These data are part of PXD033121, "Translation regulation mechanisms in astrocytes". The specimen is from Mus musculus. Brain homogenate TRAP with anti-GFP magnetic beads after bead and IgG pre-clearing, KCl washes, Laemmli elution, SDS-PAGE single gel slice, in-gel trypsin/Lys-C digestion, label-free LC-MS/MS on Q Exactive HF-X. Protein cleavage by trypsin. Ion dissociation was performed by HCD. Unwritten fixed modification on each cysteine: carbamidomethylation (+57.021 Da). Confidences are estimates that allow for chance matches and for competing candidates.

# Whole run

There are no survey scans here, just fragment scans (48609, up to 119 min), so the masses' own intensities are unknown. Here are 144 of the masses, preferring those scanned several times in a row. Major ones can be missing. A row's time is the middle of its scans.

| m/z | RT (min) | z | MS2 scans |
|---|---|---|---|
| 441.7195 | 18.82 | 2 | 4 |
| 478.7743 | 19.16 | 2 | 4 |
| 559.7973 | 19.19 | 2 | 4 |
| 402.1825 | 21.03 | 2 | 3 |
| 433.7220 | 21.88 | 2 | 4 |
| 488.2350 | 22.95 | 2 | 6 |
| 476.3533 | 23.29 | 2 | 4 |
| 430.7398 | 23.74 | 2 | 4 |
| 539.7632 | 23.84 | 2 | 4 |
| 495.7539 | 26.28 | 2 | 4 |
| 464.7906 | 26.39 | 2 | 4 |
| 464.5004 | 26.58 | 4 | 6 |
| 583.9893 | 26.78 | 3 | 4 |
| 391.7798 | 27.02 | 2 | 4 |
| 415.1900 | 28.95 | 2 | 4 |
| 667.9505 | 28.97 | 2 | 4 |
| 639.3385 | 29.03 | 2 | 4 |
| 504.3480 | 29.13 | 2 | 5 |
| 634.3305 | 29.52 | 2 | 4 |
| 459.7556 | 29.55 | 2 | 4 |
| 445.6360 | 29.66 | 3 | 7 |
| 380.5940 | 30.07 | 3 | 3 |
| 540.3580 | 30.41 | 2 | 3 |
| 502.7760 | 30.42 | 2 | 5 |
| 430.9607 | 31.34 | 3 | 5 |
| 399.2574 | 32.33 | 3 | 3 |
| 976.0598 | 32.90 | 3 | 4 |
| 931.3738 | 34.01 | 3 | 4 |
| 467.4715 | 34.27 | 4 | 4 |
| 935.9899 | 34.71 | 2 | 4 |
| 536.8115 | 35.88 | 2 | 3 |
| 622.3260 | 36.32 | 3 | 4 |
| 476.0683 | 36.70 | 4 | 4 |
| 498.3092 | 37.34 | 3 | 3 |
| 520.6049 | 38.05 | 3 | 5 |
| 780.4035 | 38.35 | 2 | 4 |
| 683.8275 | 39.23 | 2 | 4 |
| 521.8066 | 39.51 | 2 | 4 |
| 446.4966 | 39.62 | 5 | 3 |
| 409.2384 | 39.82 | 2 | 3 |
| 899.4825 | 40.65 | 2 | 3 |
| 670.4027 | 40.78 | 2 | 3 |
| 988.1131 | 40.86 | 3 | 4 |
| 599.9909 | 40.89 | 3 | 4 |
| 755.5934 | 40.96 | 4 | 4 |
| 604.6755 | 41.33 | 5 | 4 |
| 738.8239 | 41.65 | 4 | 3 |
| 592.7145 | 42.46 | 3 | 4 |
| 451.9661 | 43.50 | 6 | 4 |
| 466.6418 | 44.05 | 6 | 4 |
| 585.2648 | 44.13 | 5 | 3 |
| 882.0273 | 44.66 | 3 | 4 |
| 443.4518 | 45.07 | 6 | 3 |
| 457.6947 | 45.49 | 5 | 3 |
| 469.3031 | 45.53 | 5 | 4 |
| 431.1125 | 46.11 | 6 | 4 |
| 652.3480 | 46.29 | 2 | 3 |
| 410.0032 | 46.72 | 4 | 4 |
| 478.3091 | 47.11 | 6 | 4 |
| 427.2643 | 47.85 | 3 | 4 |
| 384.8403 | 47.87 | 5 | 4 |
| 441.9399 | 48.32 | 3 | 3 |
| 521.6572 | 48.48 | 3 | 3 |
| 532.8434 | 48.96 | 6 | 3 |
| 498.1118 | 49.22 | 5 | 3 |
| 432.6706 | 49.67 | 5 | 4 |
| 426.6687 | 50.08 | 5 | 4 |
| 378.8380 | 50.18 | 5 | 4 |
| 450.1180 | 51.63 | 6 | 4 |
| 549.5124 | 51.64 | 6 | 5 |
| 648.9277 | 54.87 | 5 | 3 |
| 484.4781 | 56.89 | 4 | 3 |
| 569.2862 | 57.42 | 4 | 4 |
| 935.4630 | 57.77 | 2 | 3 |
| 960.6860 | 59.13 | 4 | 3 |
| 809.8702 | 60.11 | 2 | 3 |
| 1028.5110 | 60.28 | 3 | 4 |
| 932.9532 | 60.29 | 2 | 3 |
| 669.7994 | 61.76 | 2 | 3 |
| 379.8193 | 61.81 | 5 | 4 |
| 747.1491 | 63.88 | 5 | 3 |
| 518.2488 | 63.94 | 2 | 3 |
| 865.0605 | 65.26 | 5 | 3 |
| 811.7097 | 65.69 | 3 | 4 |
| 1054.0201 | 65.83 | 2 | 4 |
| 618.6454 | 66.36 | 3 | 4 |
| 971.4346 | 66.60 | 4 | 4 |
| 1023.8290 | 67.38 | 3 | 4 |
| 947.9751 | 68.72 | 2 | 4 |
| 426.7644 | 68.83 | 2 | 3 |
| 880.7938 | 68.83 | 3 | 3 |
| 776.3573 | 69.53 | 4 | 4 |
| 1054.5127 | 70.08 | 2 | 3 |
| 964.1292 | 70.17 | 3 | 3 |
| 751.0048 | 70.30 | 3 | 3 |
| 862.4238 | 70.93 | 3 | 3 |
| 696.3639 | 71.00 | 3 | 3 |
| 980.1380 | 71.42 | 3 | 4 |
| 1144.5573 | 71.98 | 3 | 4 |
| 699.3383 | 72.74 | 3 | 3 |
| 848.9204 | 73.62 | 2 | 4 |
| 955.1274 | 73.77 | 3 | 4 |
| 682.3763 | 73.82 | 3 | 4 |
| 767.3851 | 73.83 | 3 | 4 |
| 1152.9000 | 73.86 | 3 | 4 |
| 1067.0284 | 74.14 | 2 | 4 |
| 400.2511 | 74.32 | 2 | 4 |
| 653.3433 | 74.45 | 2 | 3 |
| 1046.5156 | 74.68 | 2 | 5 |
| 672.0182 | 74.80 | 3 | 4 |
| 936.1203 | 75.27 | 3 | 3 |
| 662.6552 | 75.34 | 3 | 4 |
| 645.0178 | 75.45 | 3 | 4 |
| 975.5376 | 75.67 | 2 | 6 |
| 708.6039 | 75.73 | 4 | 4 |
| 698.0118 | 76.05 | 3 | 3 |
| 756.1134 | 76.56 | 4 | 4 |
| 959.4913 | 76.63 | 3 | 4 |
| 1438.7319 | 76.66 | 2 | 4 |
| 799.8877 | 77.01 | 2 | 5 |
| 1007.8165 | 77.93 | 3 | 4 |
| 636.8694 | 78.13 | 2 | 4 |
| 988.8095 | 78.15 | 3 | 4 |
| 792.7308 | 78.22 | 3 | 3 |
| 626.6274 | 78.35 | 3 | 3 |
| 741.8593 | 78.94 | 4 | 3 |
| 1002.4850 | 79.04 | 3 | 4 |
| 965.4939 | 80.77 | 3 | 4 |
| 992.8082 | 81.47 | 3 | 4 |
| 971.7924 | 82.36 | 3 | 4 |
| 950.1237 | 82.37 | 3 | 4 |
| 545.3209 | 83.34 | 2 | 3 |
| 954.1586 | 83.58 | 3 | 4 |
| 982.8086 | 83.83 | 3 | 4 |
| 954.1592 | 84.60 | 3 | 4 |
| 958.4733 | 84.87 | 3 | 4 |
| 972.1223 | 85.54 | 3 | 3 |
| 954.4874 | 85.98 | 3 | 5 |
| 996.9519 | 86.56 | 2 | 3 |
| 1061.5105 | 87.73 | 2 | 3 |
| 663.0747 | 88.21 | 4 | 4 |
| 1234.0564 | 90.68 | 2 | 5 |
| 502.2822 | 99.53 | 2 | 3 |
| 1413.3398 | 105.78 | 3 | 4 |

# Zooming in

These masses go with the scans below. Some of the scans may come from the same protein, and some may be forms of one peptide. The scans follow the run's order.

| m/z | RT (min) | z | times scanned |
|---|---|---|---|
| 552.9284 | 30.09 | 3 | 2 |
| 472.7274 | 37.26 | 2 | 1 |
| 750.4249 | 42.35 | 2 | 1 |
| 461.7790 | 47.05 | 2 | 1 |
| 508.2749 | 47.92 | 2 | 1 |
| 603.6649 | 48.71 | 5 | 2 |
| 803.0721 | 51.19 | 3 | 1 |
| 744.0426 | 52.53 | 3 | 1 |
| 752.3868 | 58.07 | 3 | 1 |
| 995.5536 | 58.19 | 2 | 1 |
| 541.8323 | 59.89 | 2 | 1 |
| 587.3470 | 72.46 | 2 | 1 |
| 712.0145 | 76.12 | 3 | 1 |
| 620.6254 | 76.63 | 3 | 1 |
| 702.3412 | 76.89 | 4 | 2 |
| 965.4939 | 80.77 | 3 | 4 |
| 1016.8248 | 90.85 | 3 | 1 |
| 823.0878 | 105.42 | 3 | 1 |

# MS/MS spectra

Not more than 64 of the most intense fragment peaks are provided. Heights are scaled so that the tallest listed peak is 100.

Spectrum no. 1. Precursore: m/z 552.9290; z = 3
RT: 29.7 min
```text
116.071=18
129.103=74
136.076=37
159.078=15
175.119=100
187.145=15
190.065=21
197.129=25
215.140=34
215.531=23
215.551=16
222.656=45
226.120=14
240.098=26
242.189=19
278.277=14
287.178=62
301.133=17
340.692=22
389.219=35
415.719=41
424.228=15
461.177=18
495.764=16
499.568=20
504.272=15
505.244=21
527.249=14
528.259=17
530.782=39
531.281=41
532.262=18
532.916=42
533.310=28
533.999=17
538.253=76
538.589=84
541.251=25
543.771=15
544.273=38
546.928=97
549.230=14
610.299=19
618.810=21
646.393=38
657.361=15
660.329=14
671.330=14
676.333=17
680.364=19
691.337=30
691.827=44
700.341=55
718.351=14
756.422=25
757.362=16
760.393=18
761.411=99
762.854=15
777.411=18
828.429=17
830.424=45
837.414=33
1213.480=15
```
Fragment ions:
y1+ 175.119
y3++ 222.656
y4++ 287.178
y7++ 504.272
y9++ 618.810
y10++ 700.341
y11++ 757.362
y11+++ 505.244
b9+ 1213.480
y7-NH3++ 495.764
y9-NH3++ 610.299
y10-H2O++ 691.337
y10-NH3++ 691.827
b2-H2O+ 240.098
a1+ 116.071
parent-H2O+++ 546.928
imm(Y) 136.076
Proposed sequence: (ac)-TNYNDRYDEIRR, probability 85%

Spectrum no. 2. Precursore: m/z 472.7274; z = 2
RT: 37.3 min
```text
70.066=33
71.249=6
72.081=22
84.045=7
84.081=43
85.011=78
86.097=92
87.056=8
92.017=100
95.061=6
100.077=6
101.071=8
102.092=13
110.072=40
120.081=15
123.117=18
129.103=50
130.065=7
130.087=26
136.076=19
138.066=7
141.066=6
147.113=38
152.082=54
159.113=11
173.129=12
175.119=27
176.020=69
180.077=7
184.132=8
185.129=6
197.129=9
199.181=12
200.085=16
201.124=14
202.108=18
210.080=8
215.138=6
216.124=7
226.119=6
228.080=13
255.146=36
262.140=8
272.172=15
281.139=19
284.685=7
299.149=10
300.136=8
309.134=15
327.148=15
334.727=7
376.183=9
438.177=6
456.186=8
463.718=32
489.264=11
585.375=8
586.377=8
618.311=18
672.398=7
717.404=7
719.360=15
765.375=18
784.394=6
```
Fragment ions:
y1+ 147.113
y2+ 262.140
y4+ 376.183
y5+ 489.264
y6+ 618.311
y7+ 765.375
b1+ 180.077
b2+ 327.148
b3+ 456.186
y1-H2O+ 129.103
y1-NH3+ 130.087
b2-H2O+ 309.134
b3-H2O+ 438.177
a1+ 152.082
a2+ 299.149
parent-H2O++ 463.718
imm(E-H2O) 84.045
imm(K-NH3) 84.081
imm(L/I) 86.097
imm(H) 110.072
imm(F) 120.081
Proposed sequence: (ac)-HFELGGDK, probability 90%

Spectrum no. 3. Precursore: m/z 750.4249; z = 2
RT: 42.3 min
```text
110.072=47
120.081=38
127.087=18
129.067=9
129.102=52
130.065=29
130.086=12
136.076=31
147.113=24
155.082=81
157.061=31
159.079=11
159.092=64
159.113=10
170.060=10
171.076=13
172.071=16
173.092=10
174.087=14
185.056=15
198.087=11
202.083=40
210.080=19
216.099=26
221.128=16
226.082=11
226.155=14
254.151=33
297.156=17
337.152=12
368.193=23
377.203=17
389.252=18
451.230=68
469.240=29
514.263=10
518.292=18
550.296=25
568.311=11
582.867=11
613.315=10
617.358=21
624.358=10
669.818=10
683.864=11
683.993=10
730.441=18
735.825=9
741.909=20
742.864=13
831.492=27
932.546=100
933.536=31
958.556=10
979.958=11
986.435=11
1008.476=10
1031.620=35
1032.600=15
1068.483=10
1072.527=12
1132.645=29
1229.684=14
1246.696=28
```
Fragment ions:
y1+ 147.113
y3+ 389.252
y4+ 518.292
y5+ 617.358
y6+ 730.441
y7+ 831.492
y8+ 932.546
y9+ 1031.620
y10+ 1132.645
y11+ 1246.696
b2+ 155.082
b3+ 254.151
b4+ 368.193
b5+ 469.240
b6+ 568.311
y1-H2O+ 129.102
y1-NH3+ 130.086
y11-NH3+ 1229.684
b5-H2O+ 451.230
b6-H2O+ 550.296
a2+ 127.087
a3+ 226.155
parent-NH3++ 741.909
internal NT-H2O 198.087
internal NT 216.099
Proposed sequence: (+26)-AGVNTVTTLVENKK, probability 90%

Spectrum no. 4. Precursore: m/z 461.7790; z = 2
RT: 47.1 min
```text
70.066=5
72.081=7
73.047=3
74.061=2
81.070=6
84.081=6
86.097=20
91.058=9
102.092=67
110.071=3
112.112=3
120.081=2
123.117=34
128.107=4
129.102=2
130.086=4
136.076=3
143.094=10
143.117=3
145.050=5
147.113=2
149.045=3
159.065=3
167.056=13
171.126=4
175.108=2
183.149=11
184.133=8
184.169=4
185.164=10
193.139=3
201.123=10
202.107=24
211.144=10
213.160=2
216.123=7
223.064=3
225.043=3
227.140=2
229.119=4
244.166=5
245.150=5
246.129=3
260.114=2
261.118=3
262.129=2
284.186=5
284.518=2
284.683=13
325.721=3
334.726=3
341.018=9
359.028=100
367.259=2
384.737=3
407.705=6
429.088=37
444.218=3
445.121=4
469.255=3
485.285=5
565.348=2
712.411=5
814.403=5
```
Fragment ions:
y1+ 147.113
y2+ 244.166
y5+ 565.348
y6+ 712.411
b2+ 211.144
y1-H2O+ 129.102
y1-NH3+ 130.086
y2-NH3+ 227.140
a1+ 112.112
a2+ 183.149
imm(P) 70.066
imm(K-NH3) 84.081
imm(L/I) 86.097
imm(H) 110.071
imm(F) 120.081
Proposed sequence: (+26)-LAFIAHPK, probability 40%

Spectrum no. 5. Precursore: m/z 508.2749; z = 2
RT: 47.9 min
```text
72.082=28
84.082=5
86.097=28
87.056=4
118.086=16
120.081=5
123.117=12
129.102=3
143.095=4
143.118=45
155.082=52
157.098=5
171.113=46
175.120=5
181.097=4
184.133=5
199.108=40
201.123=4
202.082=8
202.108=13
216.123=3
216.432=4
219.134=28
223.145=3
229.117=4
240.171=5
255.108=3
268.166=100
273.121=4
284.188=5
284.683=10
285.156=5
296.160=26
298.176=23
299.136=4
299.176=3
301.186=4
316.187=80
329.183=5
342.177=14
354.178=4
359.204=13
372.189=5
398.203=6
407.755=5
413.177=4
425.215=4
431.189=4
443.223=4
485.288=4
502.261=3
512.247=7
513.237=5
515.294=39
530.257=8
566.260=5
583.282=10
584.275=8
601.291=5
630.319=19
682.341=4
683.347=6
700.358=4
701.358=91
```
Fragment ions:
y1+ 118.086
y2+ 219.134
y3+ 316.187
b2+ 171.113
b3+ 285.156
b4+ 372.189
b5+ 443.223
b7+ 601.291
b8+ 700.358
y2-H2O+ 201.123
y3-H2O+ 298.176
b4-H2O+ 354.178
b5-H2O+ 425.215
b7-H2O+ 583.282
a2+ 143.118
internal NSA-H2O 255.108
internal NSA 273.121
internal ATGV 329.183
imm(V) 72.082
imm(N) 87.056
Proposed sequence: AVNSATGVPTV, probability 99%

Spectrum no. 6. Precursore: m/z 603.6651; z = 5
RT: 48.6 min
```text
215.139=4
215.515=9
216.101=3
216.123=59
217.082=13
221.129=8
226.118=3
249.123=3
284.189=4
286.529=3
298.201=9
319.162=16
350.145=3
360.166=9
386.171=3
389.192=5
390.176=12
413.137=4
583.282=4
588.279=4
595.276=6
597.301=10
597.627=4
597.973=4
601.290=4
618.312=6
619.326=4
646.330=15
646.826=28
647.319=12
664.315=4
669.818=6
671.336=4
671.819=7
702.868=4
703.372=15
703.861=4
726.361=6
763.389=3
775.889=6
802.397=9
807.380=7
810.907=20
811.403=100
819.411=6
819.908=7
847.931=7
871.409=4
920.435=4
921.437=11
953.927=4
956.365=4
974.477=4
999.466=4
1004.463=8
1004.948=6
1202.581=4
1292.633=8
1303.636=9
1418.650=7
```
Fragment ions: nothing assigned
Proposed sequence: unassigned

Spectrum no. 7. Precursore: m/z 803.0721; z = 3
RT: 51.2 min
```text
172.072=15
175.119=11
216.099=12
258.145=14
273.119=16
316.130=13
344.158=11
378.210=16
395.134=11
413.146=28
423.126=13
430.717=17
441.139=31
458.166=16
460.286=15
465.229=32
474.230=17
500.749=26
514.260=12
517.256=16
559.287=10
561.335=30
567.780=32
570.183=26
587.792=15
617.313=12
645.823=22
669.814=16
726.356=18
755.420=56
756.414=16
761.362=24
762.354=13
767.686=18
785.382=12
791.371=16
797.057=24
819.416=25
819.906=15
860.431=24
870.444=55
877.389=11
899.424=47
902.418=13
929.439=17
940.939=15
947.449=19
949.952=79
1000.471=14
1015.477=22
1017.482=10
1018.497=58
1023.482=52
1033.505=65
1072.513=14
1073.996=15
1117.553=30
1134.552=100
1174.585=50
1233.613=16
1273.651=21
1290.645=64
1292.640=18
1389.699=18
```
Fragment ions: nothing assigned
Proposed sequence: no reliable match

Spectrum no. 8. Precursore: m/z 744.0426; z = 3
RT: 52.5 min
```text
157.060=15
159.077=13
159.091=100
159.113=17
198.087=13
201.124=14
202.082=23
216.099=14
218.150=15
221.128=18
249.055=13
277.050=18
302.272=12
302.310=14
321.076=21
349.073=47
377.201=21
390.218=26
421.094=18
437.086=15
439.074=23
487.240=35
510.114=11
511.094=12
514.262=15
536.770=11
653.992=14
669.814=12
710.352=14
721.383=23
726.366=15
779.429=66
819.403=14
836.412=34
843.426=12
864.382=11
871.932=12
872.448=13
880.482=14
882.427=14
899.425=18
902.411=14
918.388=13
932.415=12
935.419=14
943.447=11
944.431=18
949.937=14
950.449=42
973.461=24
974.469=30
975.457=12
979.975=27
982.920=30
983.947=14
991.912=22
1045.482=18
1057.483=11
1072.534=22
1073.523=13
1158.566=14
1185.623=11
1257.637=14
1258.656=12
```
Fragment ions:
y2+ 218.150
y7+ 721.383
y8+ 836.412
y9+ 973.461
y9++ 487.240
y10+ 1072.534
y10++ 536.770
y11+ 1185.623
y15++ 843.426
y16++ 871.932
y18++ 979.975
y20+++ 710.352
b2+ 159.077
b9+ 882.427
b10+ 1045.482
b11+ 1158.566
b12+ 1257.637
b18++ 950.449
y2-NH3+ 201.124
y8-NH3+ 819.403
Proposed sequence: TGISEGHTVYIVHDGFEGLAK, probability 99%

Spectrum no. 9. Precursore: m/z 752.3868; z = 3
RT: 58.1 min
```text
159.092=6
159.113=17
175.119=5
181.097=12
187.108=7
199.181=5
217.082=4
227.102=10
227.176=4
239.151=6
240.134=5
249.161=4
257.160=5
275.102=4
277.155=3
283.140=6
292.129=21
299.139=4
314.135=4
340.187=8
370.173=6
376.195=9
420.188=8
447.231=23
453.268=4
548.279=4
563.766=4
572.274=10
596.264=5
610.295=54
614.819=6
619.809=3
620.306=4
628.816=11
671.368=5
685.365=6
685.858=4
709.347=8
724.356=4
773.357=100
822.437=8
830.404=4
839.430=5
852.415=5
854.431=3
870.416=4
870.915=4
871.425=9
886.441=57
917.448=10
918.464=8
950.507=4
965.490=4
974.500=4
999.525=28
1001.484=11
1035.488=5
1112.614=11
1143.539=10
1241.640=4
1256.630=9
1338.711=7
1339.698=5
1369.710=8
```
Fragment ions: nothing assigned
Proposed sequence: unknown

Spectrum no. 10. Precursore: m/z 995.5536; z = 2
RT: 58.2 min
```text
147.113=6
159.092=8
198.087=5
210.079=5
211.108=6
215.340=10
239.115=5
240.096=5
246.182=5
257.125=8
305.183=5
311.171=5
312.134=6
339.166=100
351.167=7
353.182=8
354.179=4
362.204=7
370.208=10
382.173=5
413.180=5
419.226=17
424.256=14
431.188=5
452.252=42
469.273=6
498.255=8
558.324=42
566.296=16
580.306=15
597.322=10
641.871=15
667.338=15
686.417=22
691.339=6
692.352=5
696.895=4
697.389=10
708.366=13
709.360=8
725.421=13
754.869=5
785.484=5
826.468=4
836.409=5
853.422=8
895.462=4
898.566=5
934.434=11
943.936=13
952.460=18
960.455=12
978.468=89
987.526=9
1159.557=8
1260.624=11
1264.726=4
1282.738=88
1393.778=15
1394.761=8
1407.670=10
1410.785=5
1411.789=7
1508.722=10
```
Fragment ions:
y1+ 147.113
y2+ 246.182
y6+ 558.324
y7+ 686.417
y8+ 785.484
y9+ 898.566
y13+ 1282.738
y13++ 641.871
y14+ 1410.785
y16++ 826.468
b2+ 211.108
b3+ 339.166
b4+ 452.252
b5+ 580.306
b6+ 708.366
y13-H2O+ 1264.726
y14-NH3+ 1393.778
y14-H2O++ 696.895
y14-NH3++ 697.389
b6-NH3+ 691.339
a3+ 311.171
a4+ 424.256
internal QQ 257.125
internal QQP 354.179
internal QLQ 370.208
internal VQLQ 469.273
internal PGTEL 498.255
internal PGTELV 597.322
y14+ iso1 1411.789
Proposed sequence: (pyro)-QVQLQQPGTELVKPGASVK, probability 99%

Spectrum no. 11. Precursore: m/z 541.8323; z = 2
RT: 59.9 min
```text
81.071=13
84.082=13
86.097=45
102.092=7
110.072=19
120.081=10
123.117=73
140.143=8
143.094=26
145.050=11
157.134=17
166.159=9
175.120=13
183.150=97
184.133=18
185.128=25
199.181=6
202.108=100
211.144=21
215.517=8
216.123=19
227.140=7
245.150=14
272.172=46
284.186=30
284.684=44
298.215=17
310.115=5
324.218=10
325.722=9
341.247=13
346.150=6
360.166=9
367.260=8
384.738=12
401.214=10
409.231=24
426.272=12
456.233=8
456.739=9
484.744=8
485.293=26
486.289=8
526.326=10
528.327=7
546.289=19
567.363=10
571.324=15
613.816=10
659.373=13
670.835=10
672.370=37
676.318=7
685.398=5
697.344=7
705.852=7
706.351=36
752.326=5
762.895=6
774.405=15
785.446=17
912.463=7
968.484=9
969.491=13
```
Fragment ions:
y1+ 175.120
y3+ 401.214
y5+ 571.324
y6+ 672.370
y7+ 785.446
b2+ 185.128
b3+ 298.215
a2+ 157.134
imm(L/I) 86.097
Proposed sequence: ALLITGIPER, probability 98%

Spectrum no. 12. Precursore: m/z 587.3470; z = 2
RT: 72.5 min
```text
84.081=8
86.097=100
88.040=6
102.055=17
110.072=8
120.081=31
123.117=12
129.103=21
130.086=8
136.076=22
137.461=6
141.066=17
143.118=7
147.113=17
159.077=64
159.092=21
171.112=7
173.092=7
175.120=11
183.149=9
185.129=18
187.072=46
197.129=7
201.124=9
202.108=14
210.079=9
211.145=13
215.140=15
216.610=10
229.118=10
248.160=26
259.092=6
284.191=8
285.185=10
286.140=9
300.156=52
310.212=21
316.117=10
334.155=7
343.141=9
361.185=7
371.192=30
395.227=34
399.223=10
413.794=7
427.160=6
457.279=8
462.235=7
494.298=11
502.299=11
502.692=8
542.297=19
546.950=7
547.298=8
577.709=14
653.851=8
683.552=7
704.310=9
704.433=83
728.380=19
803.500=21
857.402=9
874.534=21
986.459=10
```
Fragment ions:
y1+ 147.113
y2+ 248.160
y3+ 395.227
y4+ 494.298
y6+ 704.433
y7+ 803.500
y8+ 874.534
b2+ 187.072
b3+ 300.156
b4+ 371.192
y1-H2O+ 129.103
y1-NH3+ 130.086
a2+ 159.077
internal AV-CO 143.118
internal AV 171.112
internal PL-CO 183.149
internal IA 185.129
internal VP 197.129
internal DI-CO 201.124
internal PL 211.145
internal DI 229.118
internal VPL 310.212
internal DIAV 399.223
internal PLVF 457.279
imm(K-NH3) 84.081
imm(L/I) 86.097
imm(D) 88.040
imm(F) 120.081
Proposed sequence: ADIAVPLVFTK, probability 99%

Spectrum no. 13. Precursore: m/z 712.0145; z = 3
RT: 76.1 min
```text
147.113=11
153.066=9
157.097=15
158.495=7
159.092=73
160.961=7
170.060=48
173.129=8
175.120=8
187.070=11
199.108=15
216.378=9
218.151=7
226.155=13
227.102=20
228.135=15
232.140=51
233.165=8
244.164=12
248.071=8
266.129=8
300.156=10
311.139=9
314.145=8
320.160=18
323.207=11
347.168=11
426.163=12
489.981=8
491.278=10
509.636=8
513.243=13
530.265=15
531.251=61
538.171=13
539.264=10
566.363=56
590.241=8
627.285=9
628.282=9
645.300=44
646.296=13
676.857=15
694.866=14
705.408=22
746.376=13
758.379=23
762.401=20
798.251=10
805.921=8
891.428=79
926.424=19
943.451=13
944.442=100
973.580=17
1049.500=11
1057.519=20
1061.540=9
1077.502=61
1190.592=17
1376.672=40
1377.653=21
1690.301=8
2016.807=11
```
Fragment ions:
y1+ 175.120
y2+ 232.140
y5+ 645.300
y8+ 1077.502
y8++ 539.264
y9+ 1190.592
b2+ 187.070
b7+ 944.442
b8+ 1057.519
y5-NH3+ 628.282
y8-H2O++ 530.265
b7-H2O+ 926.424
b14-NH3++ 943.451
Proposed sequence: EGYFYRQIFERHYP(ox)GR, probability 25%

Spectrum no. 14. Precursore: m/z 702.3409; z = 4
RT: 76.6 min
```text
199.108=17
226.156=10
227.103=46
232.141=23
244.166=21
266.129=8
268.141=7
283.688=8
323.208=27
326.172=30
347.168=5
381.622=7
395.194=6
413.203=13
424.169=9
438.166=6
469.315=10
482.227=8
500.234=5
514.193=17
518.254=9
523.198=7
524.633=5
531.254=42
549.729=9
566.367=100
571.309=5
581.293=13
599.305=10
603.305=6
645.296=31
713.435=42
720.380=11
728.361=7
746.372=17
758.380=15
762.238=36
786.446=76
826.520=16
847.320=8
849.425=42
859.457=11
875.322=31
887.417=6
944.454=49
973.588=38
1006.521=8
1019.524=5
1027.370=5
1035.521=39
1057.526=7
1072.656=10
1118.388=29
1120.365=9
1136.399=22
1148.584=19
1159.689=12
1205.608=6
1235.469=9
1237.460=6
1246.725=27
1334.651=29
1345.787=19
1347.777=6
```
Fragment ions: nothing assigned
Proposed sequence: no reliable match

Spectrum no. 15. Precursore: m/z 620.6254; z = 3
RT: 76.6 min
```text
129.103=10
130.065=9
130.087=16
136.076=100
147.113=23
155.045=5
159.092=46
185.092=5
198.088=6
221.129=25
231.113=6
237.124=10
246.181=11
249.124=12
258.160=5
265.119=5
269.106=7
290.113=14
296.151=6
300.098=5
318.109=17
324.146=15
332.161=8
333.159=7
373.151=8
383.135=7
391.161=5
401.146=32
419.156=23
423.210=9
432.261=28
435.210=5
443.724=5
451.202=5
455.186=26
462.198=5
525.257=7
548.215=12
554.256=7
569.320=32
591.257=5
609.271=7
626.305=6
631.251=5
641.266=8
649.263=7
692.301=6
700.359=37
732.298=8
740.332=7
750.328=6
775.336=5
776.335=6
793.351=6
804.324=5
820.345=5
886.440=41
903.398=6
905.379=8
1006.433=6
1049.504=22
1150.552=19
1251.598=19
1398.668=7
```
Fragment ions:
y1+ 147.113
y2+ 246.181
y3+ 432.261
y4+ 569.320
y5+ 700.359
y6+ 886.440
y6++ 443.724
y7+ 1049.504
y7++ 525.257
y1-H2O+ 129.103
y1-NH3+ 130.087
y6-NH3++ 435.210
b3-H2O+ 198.088
b5-H2O+ 462.198
b6-H2O+ 609.271
b8-H2O+ 793.351
internal PS 185.092
internal TF-CO 221.129
internal TF-H2O 231.113
internal YT-CO 237.124
internal TF 249.124
internal YT 265.119
internal MH 269.106
internal HW-CO 296.151
internal HW 324.146
internal FPS 332.161
internal WMH 455.186
internal MHWV 554.256
internal WMHW 641.266
imm(Y) 136.076
imm(W) 159.092
Proposed sequence: ASGYTFPSYWMHWVK, probability 99%

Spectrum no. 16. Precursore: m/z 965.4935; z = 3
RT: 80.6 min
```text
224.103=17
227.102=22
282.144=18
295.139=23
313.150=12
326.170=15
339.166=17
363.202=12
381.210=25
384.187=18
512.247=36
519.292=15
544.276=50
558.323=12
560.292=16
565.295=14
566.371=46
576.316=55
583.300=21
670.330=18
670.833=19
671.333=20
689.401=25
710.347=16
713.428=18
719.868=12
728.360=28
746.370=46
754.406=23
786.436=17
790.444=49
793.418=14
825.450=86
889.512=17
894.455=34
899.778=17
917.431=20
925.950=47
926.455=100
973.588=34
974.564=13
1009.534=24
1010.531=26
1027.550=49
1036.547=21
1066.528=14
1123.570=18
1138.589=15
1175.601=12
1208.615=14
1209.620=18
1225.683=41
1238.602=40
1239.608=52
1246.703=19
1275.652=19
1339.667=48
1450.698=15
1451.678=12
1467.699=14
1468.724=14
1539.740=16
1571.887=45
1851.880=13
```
Fragment ions:
y14+ 1450.698
y20++ 1009.534
b25++ 1275.652
y21-NH3++ 1036.547
y24-H2O++ 1209.620
b5-NH3++ 295.139
Proposed sequence: EKSNFSLAILNVGAPAAGMNAAVRS(ph)AVR, probability 30% / EKSNFS(ph)LAILNVGAPAAGMNAAVRSAVR, probability 10%
These differ only in where the modification sits.

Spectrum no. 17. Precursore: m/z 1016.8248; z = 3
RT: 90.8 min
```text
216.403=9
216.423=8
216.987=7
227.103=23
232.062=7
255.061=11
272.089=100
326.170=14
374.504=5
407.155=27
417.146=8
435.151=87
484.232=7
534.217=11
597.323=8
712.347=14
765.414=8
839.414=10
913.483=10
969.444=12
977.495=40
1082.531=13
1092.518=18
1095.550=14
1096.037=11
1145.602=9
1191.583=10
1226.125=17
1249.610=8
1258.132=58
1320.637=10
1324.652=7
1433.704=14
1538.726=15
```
Fragment ions:
y6+ 765.414
y8+ 977.495
y9+ 1092.518
y10+ 1191.583
y11+ 1320.637
y12+ 1433.704
y19++ 1095.550
y22++ 1258.132
b2+ 272.089
b3+ 435.151
b4+ 534.217
y22-CH4SO++ 1226.125
y22-NH3++ 1249.610
b2-NH3+ 255.061
b3-H2O+ 417.146
a3+ 407.155
internal PE 227.103
internal VPE 326.170
internal PEVSAL 597.323
Proposed sequence: (ac)-DNYVPEVSALDQEIIEVDPDTKEM(ox)LK, probability 35%

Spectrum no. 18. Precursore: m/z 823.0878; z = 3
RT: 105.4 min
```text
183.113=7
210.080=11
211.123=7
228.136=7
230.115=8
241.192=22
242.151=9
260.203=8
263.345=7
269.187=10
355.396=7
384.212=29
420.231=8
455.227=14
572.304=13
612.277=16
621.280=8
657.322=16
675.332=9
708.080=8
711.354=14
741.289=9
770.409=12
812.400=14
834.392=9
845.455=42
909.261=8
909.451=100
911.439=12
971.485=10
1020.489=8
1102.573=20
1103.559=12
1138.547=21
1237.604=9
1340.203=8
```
Fragment ions:
y5+ 612.277
y6+ 711.354
y7+ 812.400
y8+ 909.451
y8++ 455.227
y10+ 1138.547
y11+ 1237.604
b2+ 269.187
b3+ 384.212
b6+ 675.332
b10+ 1102.573
y8-CH4SO+ 845.455
y9-NH3+ 1020.489
b6-H2O+ 657.322
b7-H2O+ 770.409
b9-H2O+ 971.485
a2+ 241.192
internal LQ 242.151
Proposed sequence: (ac)-LLDFGSLSNLQVTQPTVGM(ox)NFK, probability 40%

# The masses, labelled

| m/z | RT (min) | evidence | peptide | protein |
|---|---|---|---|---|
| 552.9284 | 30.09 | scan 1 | (ac)-TNYNDRYDEIRR | Rpl7a |
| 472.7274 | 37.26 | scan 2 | (ac)-HFELGGDK | Rpl36a |
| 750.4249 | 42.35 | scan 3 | (+26)-AGVNTVTTLVENKK | Rpl7a |
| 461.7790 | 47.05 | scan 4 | (+26)-LAFIAHPK (only a guess) | Rpl29, if the peptide is right |
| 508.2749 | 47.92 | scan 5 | AVNSATGVPTV | Pabpc1 |
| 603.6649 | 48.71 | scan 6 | no label | - |
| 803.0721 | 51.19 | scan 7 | no label | - |
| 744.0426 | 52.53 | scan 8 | TGISEGHTVYIVHDGFEGLAK | Pfkl |
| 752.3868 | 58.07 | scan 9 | no label | - |
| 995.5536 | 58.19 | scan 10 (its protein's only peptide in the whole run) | (pyro)-QVQLQQPGTELVKPGASVK | Ig heavy chain V region 23 (P01748) (rests on one peptide) |
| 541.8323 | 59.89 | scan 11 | ALLITGIPER | Pnma8b |
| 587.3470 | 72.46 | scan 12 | ADIAVPLVFTK | Map6 |
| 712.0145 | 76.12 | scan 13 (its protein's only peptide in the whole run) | EGYFYRQIFERHYP(ox)GR (only a guess) | Asns, if the peptide is right (rests on one peptide) |
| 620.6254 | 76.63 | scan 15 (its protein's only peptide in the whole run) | ASGYTFPSYWMHWVK | IgM heavy chain VDJ region (X5J523) (rests on one peptide) |
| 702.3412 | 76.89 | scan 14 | no label | - |
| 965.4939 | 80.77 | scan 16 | EKSNFSLAILNVGAPAAGMNAAVRS(ph)AVR (only a guess) | Pfkl, if the peptide is right |
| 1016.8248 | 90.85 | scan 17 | (ac)-DNYVPEVSALDQEIIEVDPDTKEM(ox)LK (only a guess) | Rps17, if the peptide is right |
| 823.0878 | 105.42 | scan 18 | (ac)-LLDFGSLSNLQVTQPTVGM(ox)NFK (only a guess) | Rps17, if the peptide is right |

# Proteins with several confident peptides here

- Scans 1 and 3: 2 peptides of Large ribosomal subunit protein eL8 (Rpl7a, P12970). These scans cover residues 138-151 and 224-235 of its 266 residues.